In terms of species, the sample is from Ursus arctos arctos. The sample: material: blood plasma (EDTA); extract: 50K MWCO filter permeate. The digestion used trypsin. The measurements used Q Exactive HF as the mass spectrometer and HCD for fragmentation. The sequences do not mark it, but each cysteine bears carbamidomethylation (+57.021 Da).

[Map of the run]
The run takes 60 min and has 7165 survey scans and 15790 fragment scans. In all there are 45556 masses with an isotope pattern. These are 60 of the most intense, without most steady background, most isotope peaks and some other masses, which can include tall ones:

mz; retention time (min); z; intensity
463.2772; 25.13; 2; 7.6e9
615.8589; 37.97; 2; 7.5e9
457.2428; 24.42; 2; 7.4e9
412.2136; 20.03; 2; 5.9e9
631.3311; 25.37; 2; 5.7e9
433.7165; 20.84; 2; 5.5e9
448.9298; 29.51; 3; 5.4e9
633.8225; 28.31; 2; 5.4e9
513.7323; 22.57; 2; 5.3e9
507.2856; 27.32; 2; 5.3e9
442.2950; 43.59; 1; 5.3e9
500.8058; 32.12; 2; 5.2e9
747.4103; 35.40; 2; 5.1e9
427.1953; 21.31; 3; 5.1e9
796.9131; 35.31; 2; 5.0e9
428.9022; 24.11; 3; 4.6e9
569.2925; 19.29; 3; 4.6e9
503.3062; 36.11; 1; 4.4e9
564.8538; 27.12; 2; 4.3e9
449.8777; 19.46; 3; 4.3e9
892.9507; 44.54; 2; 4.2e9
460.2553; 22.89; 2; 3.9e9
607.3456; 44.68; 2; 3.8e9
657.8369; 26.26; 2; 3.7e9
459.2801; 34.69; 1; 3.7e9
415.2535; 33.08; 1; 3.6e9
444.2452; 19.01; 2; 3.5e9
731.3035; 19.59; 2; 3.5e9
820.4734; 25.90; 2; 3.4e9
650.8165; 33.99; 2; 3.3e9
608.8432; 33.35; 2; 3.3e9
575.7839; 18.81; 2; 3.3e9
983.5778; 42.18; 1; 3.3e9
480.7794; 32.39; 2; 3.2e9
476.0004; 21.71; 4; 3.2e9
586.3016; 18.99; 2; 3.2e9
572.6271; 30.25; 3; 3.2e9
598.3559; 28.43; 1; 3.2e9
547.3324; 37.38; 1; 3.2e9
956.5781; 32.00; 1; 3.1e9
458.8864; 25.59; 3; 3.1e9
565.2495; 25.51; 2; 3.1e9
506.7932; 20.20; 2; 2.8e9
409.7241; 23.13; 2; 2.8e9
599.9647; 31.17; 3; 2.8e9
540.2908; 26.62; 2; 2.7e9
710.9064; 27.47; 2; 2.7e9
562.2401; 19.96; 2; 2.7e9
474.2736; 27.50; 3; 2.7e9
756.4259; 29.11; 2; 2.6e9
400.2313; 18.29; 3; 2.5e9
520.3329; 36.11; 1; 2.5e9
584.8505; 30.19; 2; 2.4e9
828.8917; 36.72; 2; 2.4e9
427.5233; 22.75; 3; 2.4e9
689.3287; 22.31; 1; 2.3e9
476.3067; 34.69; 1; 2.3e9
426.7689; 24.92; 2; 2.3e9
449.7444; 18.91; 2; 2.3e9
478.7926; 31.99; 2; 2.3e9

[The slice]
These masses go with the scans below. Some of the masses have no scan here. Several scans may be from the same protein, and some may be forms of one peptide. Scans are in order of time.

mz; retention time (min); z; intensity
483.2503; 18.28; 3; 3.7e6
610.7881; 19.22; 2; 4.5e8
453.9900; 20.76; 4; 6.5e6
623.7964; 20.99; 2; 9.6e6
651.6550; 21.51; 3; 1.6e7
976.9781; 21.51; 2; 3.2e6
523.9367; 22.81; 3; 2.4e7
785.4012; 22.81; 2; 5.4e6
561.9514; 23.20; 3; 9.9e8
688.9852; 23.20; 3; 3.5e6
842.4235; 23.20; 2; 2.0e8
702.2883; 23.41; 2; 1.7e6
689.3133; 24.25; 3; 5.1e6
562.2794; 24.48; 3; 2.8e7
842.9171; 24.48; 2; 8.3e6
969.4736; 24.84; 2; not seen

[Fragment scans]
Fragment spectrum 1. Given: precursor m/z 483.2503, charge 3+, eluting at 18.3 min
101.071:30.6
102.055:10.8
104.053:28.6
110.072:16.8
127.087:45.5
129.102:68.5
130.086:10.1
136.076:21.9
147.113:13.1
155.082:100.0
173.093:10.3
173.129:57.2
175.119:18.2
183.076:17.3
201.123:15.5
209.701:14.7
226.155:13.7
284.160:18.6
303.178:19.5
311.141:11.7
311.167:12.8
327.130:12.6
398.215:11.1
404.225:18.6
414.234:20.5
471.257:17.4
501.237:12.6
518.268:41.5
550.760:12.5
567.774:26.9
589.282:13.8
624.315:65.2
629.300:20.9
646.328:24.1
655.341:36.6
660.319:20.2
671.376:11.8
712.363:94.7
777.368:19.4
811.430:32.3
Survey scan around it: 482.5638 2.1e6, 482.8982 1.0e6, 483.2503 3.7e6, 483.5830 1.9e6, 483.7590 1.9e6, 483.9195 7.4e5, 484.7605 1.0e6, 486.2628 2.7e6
Best match: VKDQTVMQNTAGR
Assignment confidence: confident, 99%
Alternative assignments: nothing close
Fragment ions:
101.071:30.6 immonium Q
102.055:10.8 ?
104.053:28.6 immonium M
110.072:16.8 ?
127.087:45.5 ?
129.102:68.5 ?
130.086:10.1 ?
136.076:21.9 ?
147.113:13.1 ?
155.082:100.0 ?
173.093:10.3 ?
173.129:57.2 ?
175.119:18.2 y(1)
183.076:17.3 ?
201.123:15.5 ?
209.701:14.7 ?
226.155:13.7 ?
284.160:18.6 ?
303.178:19.5 y(3)
311.141:11.7 ?
311.167:12.8 ?
327.130:12.6 ?
398.215:11.1 ?
404.225:18.6 y(4)
414.234:20.5 ?
471.257:17.4 b(4)
501.237:12.6 ?
518.268:41.5 y(5)
550.760:12.5 ?
567.774:26.9 ?
589.282:13.8 ?
624.315:65.2 ?
629.300:20.9 y(6)-NH3
646.328:24.1 y(6)
655.341:36.6 ?
660.319:20.2 ?
671.376:11.8 b(6)
712.363:94.7 ?
777.368:19.4 y(7)
811.430:32.3 ?

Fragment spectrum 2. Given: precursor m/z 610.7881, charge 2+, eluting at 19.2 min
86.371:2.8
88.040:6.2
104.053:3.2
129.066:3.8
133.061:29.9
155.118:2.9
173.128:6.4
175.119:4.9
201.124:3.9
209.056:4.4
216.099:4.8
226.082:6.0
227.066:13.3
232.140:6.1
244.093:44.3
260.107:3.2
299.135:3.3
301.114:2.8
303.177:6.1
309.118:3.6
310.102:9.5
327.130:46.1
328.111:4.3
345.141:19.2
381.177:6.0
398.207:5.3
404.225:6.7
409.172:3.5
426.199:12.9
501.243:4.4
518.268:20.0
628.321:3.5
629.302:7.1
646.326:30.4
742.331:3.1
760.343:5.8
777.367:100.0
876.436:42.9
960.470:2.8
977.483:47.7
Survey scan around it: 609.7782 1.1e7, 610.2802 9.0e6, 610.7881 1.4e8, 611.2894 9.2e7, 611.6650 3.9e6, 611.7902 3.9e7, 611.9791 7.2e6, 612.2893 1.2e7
Compared with scan 1, the neutral mass is about 227.17 Da lighter. Recurring here: that scan's y(1), y(3), y(4), y(5), y(6) and y(7). Shifted by that mass: scan 1's b(4) to 244.09 (b(2) here).
Best match: DQTVMQNTAGR
Assignment confidence: confident, 99%
Alternative assignments: nothing close
Fragment ions:
86.371:2.8 ?
88.040:6.2 a(1)
104.053:3.2 immonium M
129.066:3.8 int. AG
133.061:29.9 ?
155.118:2.9 ?
173.128:6.4 int. TV-CO
175.119:4.9 y(1)
201.124:3.9 int. TV
209.056:4.4 ?
216.099:4.8 a(2)
226.082:6.0 b(2)-H2O
227.066:13.3 b(2)-NH3
232.140:6.1 y(2)
244.093:44.3 b(2)
260.107:3.2 int. MQ
299.135:3.3 ?
301.114:2.8 ?
303.177:6.1 y(3)
309.118:3.6 ?
310.102:9.5 ?
327.130:46.1 b(3)-H2O
328.111:4.3 b(3)-NH3
345.141:19.2 b(3)
381.177:6.0 ?
398.207:5.3 ?
404.225:6.7 y(4)
409.172:3.5 ?
426.199:12.9 b(4)-H2O
501.243:4.4 y(5)-NH3
518.268:20.0 y(5)
628.321:3.5 y(6)-H2O
629.302:7.1 y(6)-NH3
646.326:30.4 y(6)
742.331:3.1 ?
760.343:5.8 y(7)-NH3
777.367:100.0 y(7)
876.436:42.9 y(8)
960.470:2.8 ?
977.483:47.7 y(9)

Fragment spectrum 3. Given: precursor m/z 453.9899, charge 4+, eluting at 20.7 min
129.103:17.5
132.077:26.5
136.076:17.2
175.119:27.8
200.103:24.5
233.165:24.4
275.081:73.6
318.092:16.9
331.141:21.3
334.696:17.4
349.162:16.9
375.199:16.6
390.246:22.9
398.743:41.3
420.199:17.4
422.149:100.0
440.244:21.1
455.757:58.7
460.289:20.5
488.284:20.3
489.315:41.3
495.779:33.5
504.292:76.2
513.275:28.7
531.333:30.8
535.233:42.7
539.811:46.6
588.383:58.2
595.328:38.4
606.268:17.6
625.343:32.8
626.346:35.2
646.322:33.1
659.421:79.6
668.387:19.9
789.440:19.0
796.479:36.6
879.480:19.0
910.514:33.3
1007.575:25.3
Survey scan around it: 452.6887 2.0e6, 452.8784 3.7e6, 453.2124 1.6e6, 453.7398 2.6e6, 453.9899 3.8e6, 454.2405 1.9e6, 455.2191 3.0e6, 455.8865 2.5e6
Best match: NCFLAQAPNHAVVSRK via the M+1 peak
Assignment confidence: confident, 99%
Alternative assignments: nothing close
Fragment ions:
129.103:17.5 y(1)-H2O
132.077:26.5 ?
136.076:17.2 ?
175.119:27.8 ?
200.103:24.5 int. AQ
233.165:24.4 ?
275.081:73.6 b(2)
318.092:16.9 ?
331.141:21.3 ?
334.696:17.4 ?
349.162:16.9 int. PNH
375.199:16.6 ?
390.246:22.9 y(3)
398.743:41.3 y(7) 2+
420.199:17.4 int. APNH
422.149:100.0 b(3)
440.244:21.1 ?
455.757:58.7 ?
460.289:20.5 ?
488.284:20.3 ?
489.315:41.3 y(4)
495.779:33.5 y(9)-NH3 2+
504.292:76.2 y(9) 2+
513.275:28.7 ?
531.333:30.8 ?
535.233:42.7 b(4)
539.811:46.6 y(10) 2+
588.383:58.2 y(5)
595.328:38.4 y(11)-NH3 2+
606.268:17.6 b(5)
625.343:32.8 ?
626.346:35.2 ?
646.322:33.1 ?
659.421:79.6 y(6)
668.387:19.9 ?
789.440:19.0 ?
796.479:36.6 y(7)
879.480:19.0 ?
910.514:33.3 y(8)
1007.575:25.3 y(9)

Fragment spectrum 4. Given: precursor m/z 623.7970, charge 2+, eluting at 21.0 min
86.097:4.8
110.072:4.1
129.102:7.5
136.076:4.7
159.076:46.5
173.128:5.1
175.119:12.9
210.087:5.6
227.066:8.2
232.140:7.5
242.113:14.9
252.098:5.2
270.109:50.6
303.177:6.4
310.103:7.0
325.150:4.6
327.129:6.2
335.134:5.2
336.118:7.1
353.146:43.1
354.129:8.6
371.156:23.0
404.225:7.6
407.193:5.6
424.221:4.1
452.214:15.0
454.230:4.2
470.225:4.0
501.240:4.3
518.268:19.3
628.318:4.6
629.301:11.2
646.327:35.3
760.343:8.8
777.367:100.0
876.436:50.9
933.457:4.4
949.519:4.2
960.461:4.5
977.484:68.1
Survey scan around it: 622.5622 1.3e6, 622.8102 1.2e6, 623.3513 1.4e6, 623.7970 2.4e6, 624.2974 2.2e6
Relative to scan 2, this peptide measures about 26.02 Da heavier. Recurring here: that scan's y(2), y(3), y(4), y(5), y(6), y(7), y(8) and y(9). Moved by the same mass: scan 2's b(2) to 270.11, b(3) to 371.16.
Best match: [Delta:H(2)C(2)]-DQTVMQNTAGR
Assignment confidence: fairly confident, 85%
Alternative assignments: something else [doubtful, 15%]
Fragment ions:
86.097:4.8 ?
110.072:4.1 ?
129.102:7.5 ?
136.076:4.7 ?
159.076:46.5 ?
173.128:5.1 ?
175.119:12.9 y(1)
210.087:5.6 ?
227.066:8.2 ?
232.140:7.5 y(2)
242.113:14.9 a(2)
252.098:5.2 b(2)-H2O
270.109:50.6 b(2)
303.177:6.4 y(3)
310.103:7.0 ?
325.150:4.6 ?
327.129:6.2 ?
335.134:5.2 ?
336.118:7.1 ?
353.146:43.1 b(3)-H2O
354.129:8.6 b(3)-NH3
371.156:23.0 b(3)
404.225:7.6 y(4)
407.193:5.6 ?
424.221:4.1 ?
452.214:15.0 b(4)-H2O
454.230:4.2 ?
470.225:4.0 b(4)
501.240:4.3 y(5)-NH3
518.268:19.3 y(5)
628.318:4.6 y(6)-H2O
629.301:11.2 y(6)-NH3
646.327:35.3 y(6)
760.343:8.8 y(7)-NH3
777.367:100.0 y(7)
876.436:50.9 y(8)
933.457:4.4 ?
949.519:4.2 ?
960.461:4.5 y(9)-NH3
977.484:68.1 y(9)

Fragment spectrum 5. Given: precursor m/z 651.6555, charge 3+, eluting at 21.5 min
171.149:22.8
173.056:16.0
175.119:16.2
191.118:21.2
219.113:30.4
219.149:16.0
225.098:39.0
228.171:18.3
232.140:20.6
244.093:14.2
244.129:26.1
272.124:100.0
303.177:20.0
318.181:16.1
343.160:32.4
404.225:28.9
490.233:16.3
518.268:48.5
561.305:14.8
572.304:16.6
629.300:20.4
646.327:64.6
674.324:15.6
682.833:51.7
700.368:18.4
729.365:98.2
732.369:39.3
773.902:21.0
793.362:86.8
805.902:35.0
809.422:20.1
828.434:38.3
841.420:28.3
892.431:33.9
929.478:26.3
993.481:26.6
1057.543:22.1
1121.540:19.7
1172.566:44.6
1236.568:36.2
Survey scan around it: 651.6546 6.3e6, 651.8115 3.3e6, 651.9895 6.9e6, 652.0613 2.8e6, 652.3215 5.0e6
Against scan 1, the neutral mass is about 505.22 Da heavier. Shared peaks include that scan's y(1), y(3), y(4), y(5) and y(6).
Best match: GDVAFVKDQTVM[Oxidation]QNTAGR
Assignment confidence: confident, 99%
Alternative assignments: nothing close
Fragment ions:
171.149:22.8 ?
173.056:16.0 b(2)
175.119:16.2 y(1)
191.118:21.2 int. AF-CO
219.113:30.4 int. AF
219.149:16.0 ?
225.098:39.0 ?
228.171:18.3 int. VK
232.140:20.6 y(2)
244.093:14.2 int. DQ
244.129:26.1 a(3)
272.124:100.0 b(3)
303.177:20.0 y(3)
318.181:16.1 int. VAF
343.160:32.4 b(4)
404.225:28.9 y(4)
490.233:16.3 b(5)
518.268:48.5 y(5)
561.305:14.8 ?
572.304:16.6 ?
629.300:20.4 y(6)-NH3
646.327:64.6 y(6)
674.324:15.6 y(12)-NH3 2+
682.833:51.7 y(12) 2+
700.368:18.4 b(7)-NH3
729.365:98.2 y(7)-CH4SO
732.369:39.3 y(13) 2+
773.902:21.0 y(14)-CH4SO 2+
793.362:86.8 y(7)
805.902:35.0 y(14) 2+
809.422:20.1 y(15)-CH4SO 2+
828.434:38.3 y(8)-CH4SO
841.420:28.3 y(15) 2+
892.431:33.9 y(8)
929.478:26.3 y(9)-CH4SO
993.481:26.6 y(9)
1057.543:22.1 y(10)-CH4SO
1121.540:19.7 y(10)
1172.566:44.6 y(11)-CH4SO
1236.568:36.2 y(11)

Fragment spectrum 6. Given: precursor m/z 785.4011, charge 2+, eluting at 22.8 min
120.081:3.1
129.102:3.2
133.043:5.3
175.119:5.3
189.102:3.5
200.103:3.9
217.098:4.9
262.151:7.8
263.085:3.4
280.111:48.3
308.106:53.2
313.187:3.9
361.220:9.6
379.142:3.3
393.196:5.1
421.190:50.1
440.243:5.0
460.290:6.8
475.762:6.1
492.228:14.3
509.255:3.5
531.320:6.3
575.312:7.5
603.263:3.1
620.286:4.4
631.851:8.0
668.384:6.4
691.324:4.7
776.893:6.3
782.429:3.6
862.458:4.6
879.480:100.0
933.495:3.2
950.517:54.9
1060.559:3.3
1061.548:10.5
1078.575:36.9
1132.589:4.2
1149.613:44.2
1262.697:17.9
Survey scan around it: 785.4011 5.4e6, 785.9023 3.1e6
Best match: CFLAQAPNHAVVSR
Assignment confidence: confident, 99%
Alternative assignments: nothing close
Fragment ions:
120.081:3.1 immonium F
129.102:3.2 ?
133.043:5.3 a(1)
175.119:5.3 y(1)
189.102:3.5 ?
200.103:3.9 int. AQ
217.098:4.9 ?
262.151:7.8 y(2)
263.085:3.4 ?
280.111:48.3 a(2)
308.106:53.2 b(2)
313.187:3.9 int. LAQ
361.220:9.6 y(3)
379.142:3.3 ?
393.196:5.1 a(3)
421.190:50.1 b(3)
440.243:5.0 y(8) 2+
460.290:6.8 y(4)
475.762:6.1 y(9) 2+
492.228:14.3 b(4)
509.255:3.5 ?
531.320:6.3 y(5)
575.312:7.5 y(11) 2+
603.263:3.1 b(5)-NH3
620.286:4.4 b(5)
631.851:8.0 y(12) 2+
668.384:6.4 y(6)
691.324:4.7 b(6)
776.893:6.3 p-NH3 2+
782.429:3.6 y(7)
862.458:4.6 y(8)-NH3
879.480:100.0 y(8)
933.495:3.2 y(9)-NH3
950.517:54.9 y(9)
1060.559:3.3 y(10)-H2O
1061.548:10.5 y(10)-NH3
1078.575:36.9 y(10)
1132.589:4.2 y(11)-NH3
1149.613:44.2 y(11)
1262.697:17.9 y(12)

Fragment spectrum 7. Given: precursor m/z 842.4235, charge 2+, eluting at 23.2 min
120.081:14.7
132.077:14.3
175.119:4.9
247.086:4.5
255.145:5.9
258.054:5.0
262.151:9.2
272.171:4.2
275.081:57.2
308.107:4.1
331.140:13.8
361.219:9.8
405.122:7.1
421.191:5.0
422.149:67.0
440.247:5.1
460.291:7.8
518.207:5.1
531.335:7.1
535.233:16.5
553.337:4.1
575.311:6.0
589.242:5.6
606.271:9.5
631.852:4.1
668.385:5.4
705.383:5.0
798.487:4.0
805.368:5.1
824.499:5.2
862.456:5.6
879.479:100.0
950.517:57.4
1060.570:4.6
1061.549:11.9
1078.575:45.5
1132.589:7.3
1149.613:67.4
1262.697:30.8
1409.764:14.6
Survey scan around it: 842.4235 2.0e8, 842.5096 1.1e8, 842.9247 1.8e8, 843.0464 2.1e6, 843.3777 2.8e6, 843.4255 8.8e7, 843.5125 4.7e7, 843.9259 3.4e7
Against scan 6, this peptide measures about 114.04 Da heavier. Recurring here: that scan's y(8), y(8) 2+, y(9), y(10), y(11), y(11) 2+, y(12) and y(12) 2+. Shifted by that mass: that scan's b(2) to 422.15 (b(3) here), b(3) to 535.23 (b(4) here), b(4) to 606.27 (b(5) here), b(6) to 805.37 (b(7) here).
Best match: NCFLAQAPNHAVVSR
Assignment confidence: confident, 99%
Alternative assignments: nothing close
Fragment ions:
120.081:14.7 immonium F
132.077:14.3 ?
175.119:4.9 y(1)
247.086:4.5 a(2)
255.145:5.9 ?
258.054:5.0 b(2)-NH3
262.151:9.2 y(2)
272.171:4.2 ?
275.081:57.2 b(2)
308.107:4.1 int. CF
331.140:13.8 ?
361.219:9.8 y(3)
405.122:7.1 b(3)-NH3
421.191:5.0 int. CFL
422.149:67.0 b(3)
440.247:5.1 y(8) 2+
460.291:7.8 y(4)
518.207:5.1 b(4)-NH3
531.335:7.1 ?
535.233:16.5 b(4)
553.337:4.1 ?
575.311:6.0 y(11) 2+
589.242:5.6 b(5)-NH3
606.271:9.5 b(5)
631.852:4.1 y(12) 2+
668.385:5.4 y(6)
705.383:5.0 y(13) 2+
798.487:4.0 ?
805.368:5.1 b(7)
824.499:5.2 ?
862.456:5.6 y(8)-NH3
879.479:100.0 y(8)
950.517:57.4 y(9)
1060.570:4.6 y(10)-H2O
1061.549:11.9 y(10)-NH3
1078.575:45.5 y(10)
1132.589:7.3 y(11)-NH3
1149.613:67.4 y(11)
1262.697:30.8 y(12)
1409.764:14.6 y(13)

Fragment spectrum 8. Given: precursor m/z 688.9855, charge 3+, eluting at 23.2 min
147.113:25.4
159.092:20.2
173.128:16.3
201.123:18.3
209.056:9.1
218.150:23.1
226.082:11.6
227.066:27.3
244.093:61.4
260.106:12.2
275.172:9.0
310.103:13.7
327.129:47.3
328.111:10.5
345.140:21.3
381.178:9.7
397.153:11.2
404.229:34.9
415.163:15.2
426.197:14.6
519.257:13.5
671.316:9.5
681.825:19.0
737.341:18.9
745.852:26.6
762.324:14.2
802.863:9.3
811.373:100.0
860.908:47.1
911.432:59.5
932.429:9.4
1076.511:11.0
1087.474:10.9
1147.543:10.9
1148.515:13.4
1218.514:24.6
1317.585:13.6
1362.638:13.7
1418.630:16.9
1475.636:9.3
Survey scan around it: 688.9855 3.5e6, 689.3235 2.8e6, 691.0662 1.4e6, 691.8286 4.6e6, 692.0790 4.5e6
Compared with scan 2, the neutral mass is about 844.37 Da heavier. The peaks in common include scan 2's b(2) and b(3). Moved by the same mass: scan 2's y(2) to 1076.51 (y(9) here), y(3) to 1147.54 (y(10) here), y(5) to 1362.64 (y(12) here).
Best match: DQTVMQNTAGRNTEDWAK
Assignment confidence: confident, 99%
Alternative assignments: nothing close
Fragment ions:
147.113:25.4 y(1)
159.092:20.2 immonium W
173.128:16.3 ?
201.123:18.3 y(2)-NH3
209.056:9.1 ?
218.150:23.1 y(2)
226.082:11.6 b(2)-H2O
227.066:27.3 b(2)-NH3
244.093:61.4 b(2)
260.106:12.2 int. MQ
275.172:9.0 ?
310.103:13.7 ?
327.129:47.3 b(3)-H2O
328.111:10.5 b(3)-NH3
345.140:21.3 b(3)
381.178:9.7 ?
397.153:11.2 ?
404.229:34.9 y(3)
415.163:15.2 ?
426.197:14.6 b(4)-H2O
519.257:13.5 y(4)
671.316:9.5 ?
681.825:19.0 y(12) 2+
737.341:18.9 y(13)-NH3 2+
745.852:26.6 y(13) 2+
762.324:14.2 ?
802.863:9.3 y(14)-NH3 2+
811.373:100.0 y(14) 2+
860.908:47.1 y(15) 2+
911.432:59.5 y(16) 2+
932.429:9.4 ?
1076.511:11.0 y(9)
1087.474:10.9 ?
1147.543:10.9 y(10)
1148.515:13.4 ?
1218.514:24.6 ?
1317.585:13.6 ?
1362.638:13.7 y(12)
1418.630:16.9 ?
1475.636:9.3 ?

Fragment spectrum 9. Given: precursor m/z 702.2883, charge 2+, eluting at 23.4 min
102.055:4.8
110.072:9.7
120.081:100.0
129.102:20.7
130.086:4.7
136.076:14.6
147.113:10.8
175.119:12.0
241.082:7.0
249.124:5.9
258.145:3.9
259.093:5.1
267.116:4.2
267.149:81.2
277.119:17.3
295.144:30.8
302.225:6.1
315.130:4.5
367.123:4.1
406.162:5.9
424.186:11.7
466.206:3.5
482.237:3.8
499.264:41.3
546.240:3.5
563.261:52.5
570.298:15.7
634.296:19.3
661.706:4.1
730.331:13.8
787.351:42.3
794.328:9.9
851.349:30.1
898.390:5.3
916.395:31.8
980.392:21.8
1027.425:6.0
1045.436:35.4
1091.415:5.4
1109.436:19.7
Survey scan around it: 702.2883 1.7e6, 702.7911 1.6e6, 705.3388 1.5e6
Best match: FFEEGCAPGSM[Oxidation]R
Assignment confidence: confident, 98%
Alternative assignments: nothing close
Fragment ions:
102.055:4.8 immonium E
110.072:9.7 ?
120.081:100.0 immonium F
129.102:20.7 ?
130.086:4.7 ?
136.076:14.6 ?
147.113:10.8 ?
175.119:12.0 y(1)
241.082:7.0 int. EE-H2O
249.124:5.9 int. FE-CO
258.145:3.9 ?
259.093:5.1 int. EE
267.116:4.2 ?
267.149:81.2 a(2)
277.119:17.3 int. FE
295.144:30.8 b(2)
302.225:6.1 ?
315.130:4.5 ?
367.123:4.1 ?
406.162:5.9 int. FEE
424.186:11.7 b(3)
466.206:3.5 y(4)
482.237:3.8 ?
499.264:41.3 y(5)-CH4SO
546.240:3.5 y(5)-NH3
563.261:52.5 y(5)
570.298:15.7 y(6)-CH4SO
634.296:19.3 y(6)
661.706:4.1 ?
730.331:13.8 y(7)-CH4SO
787.351:42.3 y(8)-CH4SO
794.328:9.9 y(7)
851.349:30.1 y(8)
898.390:5.3 ?
916.395:31.8 y(9)-CH4SO
980.392:21.8 y(9)
1027.425:6.0 ?
1045.436:35.4 y(10)-CH4SO
1091.415:5.4 y(10)-H2O
1109.436:19.7 y(10)

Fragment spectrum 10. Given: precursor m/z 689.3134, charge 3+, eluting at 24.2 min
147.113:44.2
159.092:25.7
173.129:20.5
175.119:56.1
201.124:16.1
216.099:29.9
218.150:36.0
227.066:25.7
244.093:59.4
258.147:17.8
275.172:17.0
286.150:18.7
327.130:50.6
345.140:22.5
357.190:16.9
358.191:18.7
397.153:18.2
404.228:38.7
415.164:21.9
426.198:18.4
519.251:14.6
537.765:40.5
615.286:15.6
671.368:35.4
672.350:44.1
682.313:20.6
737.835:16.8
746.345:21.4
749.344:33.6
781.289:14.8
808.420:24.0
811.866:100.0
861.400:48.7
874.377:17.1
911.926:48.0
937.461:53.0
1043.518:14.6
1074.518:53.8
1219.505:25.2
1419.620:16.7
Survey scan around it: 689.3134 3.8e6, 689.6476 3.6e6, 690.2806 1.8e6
Relative to scan 8, the neutral mass is about 0.98 Da heavier. The peaks in common include that scan's b(2), b(3), y(1), y(2), y(3) and y(4). Moved by the same mass, divided by the ion's charge: that scan's y(12) 2+ to 682.31, y(13) 2+ to 746.35, y(14) 2+ to 811.87, y(15) 2+ to 861.40, y(16) 2+ to 911.93.
Best match: DQTVMQNTAGRN[Deamidated]TEDWAK
Assignment confidence: tentative, 60%
Alternative assignments: DQTVMQN[Deamidated]TAGRNTEDWAK [doubtful, 30%]
These differ only in where the modification sits.
Fragment ions, assuming the first:
147.113:44.2 y(1)
159.092:25.7 immonium W
173.129:20.5 ?
175.119:56.1 ?
201.124:16.1 y(2)-NH3
216.099:29.9 a(2)
218.150:36.0 y(2)
227.066:25.7 b(2)-NH3
244.093:59.4 b(2)
258.147:17.8 ?
275.172:17.0 ?
286.150:18.7 ?
327.130:50.6 b(3)-H2O
345.140:22.5 b(3)
357.190:16.9 ?
358.191:18.7 ?
397.153:18.2 ?
404.228:38.7 y(3)
415.164:21.9 ?
426.198:18.4 b(4)-H2O
519.251:14.6 y(4)
537.765:40.5 ?
615.286:15.6 ?
671.368:35.4 ?
672.350:44.1 ?
682.313:20.6 y(12) 2+
737.835:16.8 y(13)-NH3 2+
746.345:21.4 y(13) 2+
749.344:33.6 y(6)
781.289:14.8 ?
808.420:24.0 ?
811.866:100.0 y(14) 2+
861.400:48.7 y(15) 2+
874.377:17.1 ?
911.926:48.0 y(16) 2+
937.461:53.0 ?
1043.518:14.6 ?
1074.518:53.8 ?
1219.505:25.2 ?
1419.620:16.7 ?

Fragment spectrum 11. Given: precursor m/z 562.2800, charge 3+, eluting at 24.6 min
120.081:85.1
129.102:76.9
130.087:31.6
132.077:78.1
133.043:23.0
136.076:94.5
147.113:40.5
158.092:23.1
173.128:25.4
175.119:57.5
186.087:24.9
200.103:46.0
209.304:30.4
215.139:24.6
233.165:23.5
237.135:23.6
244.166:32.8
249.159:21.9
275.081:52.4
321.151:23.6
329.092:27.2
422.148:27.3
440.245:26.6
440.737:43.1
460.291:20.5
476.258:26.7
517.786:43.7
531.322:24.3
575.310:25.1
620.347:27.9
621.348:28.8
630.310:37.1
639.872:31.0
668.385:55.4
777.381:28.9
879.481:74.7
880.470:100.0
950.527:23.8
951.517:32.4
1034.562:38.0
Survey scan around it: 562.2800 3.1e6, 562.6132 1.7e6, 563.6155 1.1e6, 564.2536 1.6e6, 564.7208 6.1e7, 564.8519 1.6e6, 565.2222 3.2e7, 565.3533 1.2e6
Compared with scan 7, this peptide measures about 0.99 Da heavier. Recurring here: scan 7's b(2), b(3), y(1), y(4) and y(6). Moved by the same mass, divided by the ion's charge: that scan's y(8) to 880.47, y(8) 2+ to 440.74, y(9) to 951.52.
Best match: NCFLAQAPN[Deamidated]HAVVSR
Assignment confidence: fairly confident, 85%
Alternative assignments: something else [doubtful, 15%]
Fragment ions:
120.081:85.1 immonium F
129.102:76.9 ?
130.087:31.6 ?
132.077:78.1 ?
133.043:23.0 immonium C(cam)
136.076:94.5 ?
147.113:40.5 ?
158.092:23.1 y(1)-NH3
173.128:25.4 ?
175.119:57.5 y(1)
186.087:24.9 ?
200.103:46.0 ?
209.304:30.4 ?
215.139:24.6 ?
233.165:23.5 ?
237.135:23.6 ?
244.166:32.8 ?
249.159:21.9 ?
275.081:52.4 b(2)
321.151:23.6 ?
329.092:27.2 ?
422.148:27.3 b(3)
440.245:26.6 ?
440.737:43.1 y(8) 2+
460.291:20.5 y(4)
476.258:26.7 y(9) 2+
517.786:43.7 ?
531.322:24.3 y(5)
575.310:25.1 ?
620.347:27.9 ?
621.348:28.8 ?
630.310:37.1 ?
639.872:31.0 ?
668.385:55.4 y(6)
777.381:28.9 y(14)-NH3 2+
879.481:74.7 ?
880.470:100.0 y(8)
950.527:23.8 ?
951.517:32.4 y(9)
1034.562:38.0 ?

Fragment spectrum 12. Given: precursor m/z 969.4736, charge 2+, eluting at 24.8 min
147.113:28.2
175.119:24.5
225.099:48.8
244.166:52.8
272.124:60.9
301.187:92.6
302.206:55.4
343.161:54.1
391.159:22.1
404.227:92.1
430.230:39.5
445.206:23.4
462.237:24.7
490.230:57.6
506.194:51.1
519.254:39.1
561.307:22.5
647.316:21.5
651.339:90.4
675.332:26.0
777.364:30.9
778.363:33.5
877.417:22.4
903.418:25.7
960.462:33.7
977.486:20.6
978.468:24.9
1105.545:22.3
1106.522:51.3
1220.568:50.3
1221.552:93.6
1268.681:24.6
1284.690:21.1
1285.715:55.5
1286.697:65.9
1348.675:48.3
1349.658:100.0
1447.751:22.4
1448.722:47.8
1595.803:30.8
Relative to scan 5, this peptide measures about 15.01 Da lighter. Shared peaks include scan 5's b(3), b(4), b(5), y(1) and y(4). Shifted by that mass: that scan's y(7) to 778.36, y(8) to 877.42, y(9) to 978.47, y(10) to 1106.52, y(11) to 1221.55.
Best match: GDVAFVKDQTVMQN[Deamidated]TAGR
Assignment confidence: confident, 98%
Alternative assignments: nothing close
Fragment ions:
147.113:28.2 ?
175.119:24.5 y(1)
225.099:48.8 ?
244.166:52.8 ?
272.124:60.9 b(3)
301.187:92.6 ?
302.206:55.4 ?
343.161:54.1 b(4)
391.159:22.1 ?
404.227:92.1 y(4)
430.230:39.5 ?
445.206:23.4 ?
462.237:24.7 a(5)
490.230:57.6 b(5)
506.194:51.1 ?
519.254:39.1 y(5)
561.307:22.5 ?
647.316:21.5 y(6)
651.339:90.4 ?
675.332:26.0 y(12) 2+
777.364:30.9 ?
778.363:33.5 y(7)
877.417:22.4 y(8)
903.418:25.7 ?
960.462:33.7 b(9)
977.486:20.6 ?
978.468:24.9 y(9)
1105.545:22.3 ?
1106.522:51.3 y(10)
1220.568:50.3 ?
1221.552:93.6 y(11)
1268.681:24.6 ?
1284.690:21.1 ?
1285.715:55.5 ?
1286.697:65.9 ?
1348.675:48.3 ?
1349.658:100.0 y(12)
1447.751:22.4 ?
1448.722:47.8 y(13)
1595.803:30.8 y(14)

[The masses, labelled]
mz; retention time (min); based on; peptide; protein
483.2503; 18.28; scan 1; VKDQTVMQNTAGR; Serotransferrin (A0A452RUE7)
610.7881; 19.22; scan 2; DQTVMQNTAGR; Serotransferrin (A0A452RUE7)
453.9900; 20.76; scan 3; NCFLAQAPNHAVVSRK via the M+1 peak; Serotransferrin (A0A452RUE7)
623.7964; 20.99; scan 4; [Delta:H(2)C(2)]-DQTVMQNTAGR; Serotransferrin (A0A452RUE7)
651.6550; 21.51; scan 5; GDVAFVKDQTVM[Oxidation]QNTAGR; Serotransferrin (A0A452RUE7)
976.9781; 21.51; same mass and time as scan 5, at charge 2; GDVAFVKDQTVM[Oxidation]QNTAGR; Serotransferrin (A0A452RUE7)
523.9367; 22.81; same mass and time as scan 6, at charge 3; CFLAQAPNHAVVSR; Serotransferrin (A0A452RUE7)
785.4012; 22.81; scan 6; CFLAQAPNHAVVSR; Serotransferrin (A0A452RUE7)
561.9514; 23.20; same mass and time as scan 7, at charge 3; NCFLAQAPNHAVVSR; Serotransferrin (A0A452RUE7)
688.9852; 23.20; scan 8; DQTVMQNTAGRNTEDWAK; Serotransferrin (A0A452RUE7)
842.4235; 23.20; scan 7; NCFLAQAPNHAVVSR; Serotransferrin (A0A452RUE7)
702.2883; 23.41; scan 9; FFEEGCAPGSM[Oxidation]R; Serotransferrin (A0A452RUE7)
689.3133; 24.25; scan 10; DQTVMQNTAGRN[Deamidated]TEDWAK (site uncertain); Serotransferrin (A0A452RUE7)
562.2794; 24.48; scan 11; NCFLAQAPN[Deamidated]HAVVSR; Serotransferrin (A0A452RUE7)
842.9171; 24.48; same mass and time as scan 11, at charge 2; NCFLAQAPN[Deamidated]HAVVSR; Serotransferrin (A0A452RUE7)
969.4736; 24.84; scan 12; GDVAFVKDQTVMQN[Deamidated]TAGR; Serotransferrin (A0A452RUE7)

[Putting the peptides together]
- Scans 1, 2, 3, 4, 5, 6, 7, 8, 9, 10, 11 and 12: 8 peptides of Serotransferrin (TF, A0A452RUE7, Ursus americanus). These scans cover residues 506-517, 558-582 and 606-621 of its 709 residues.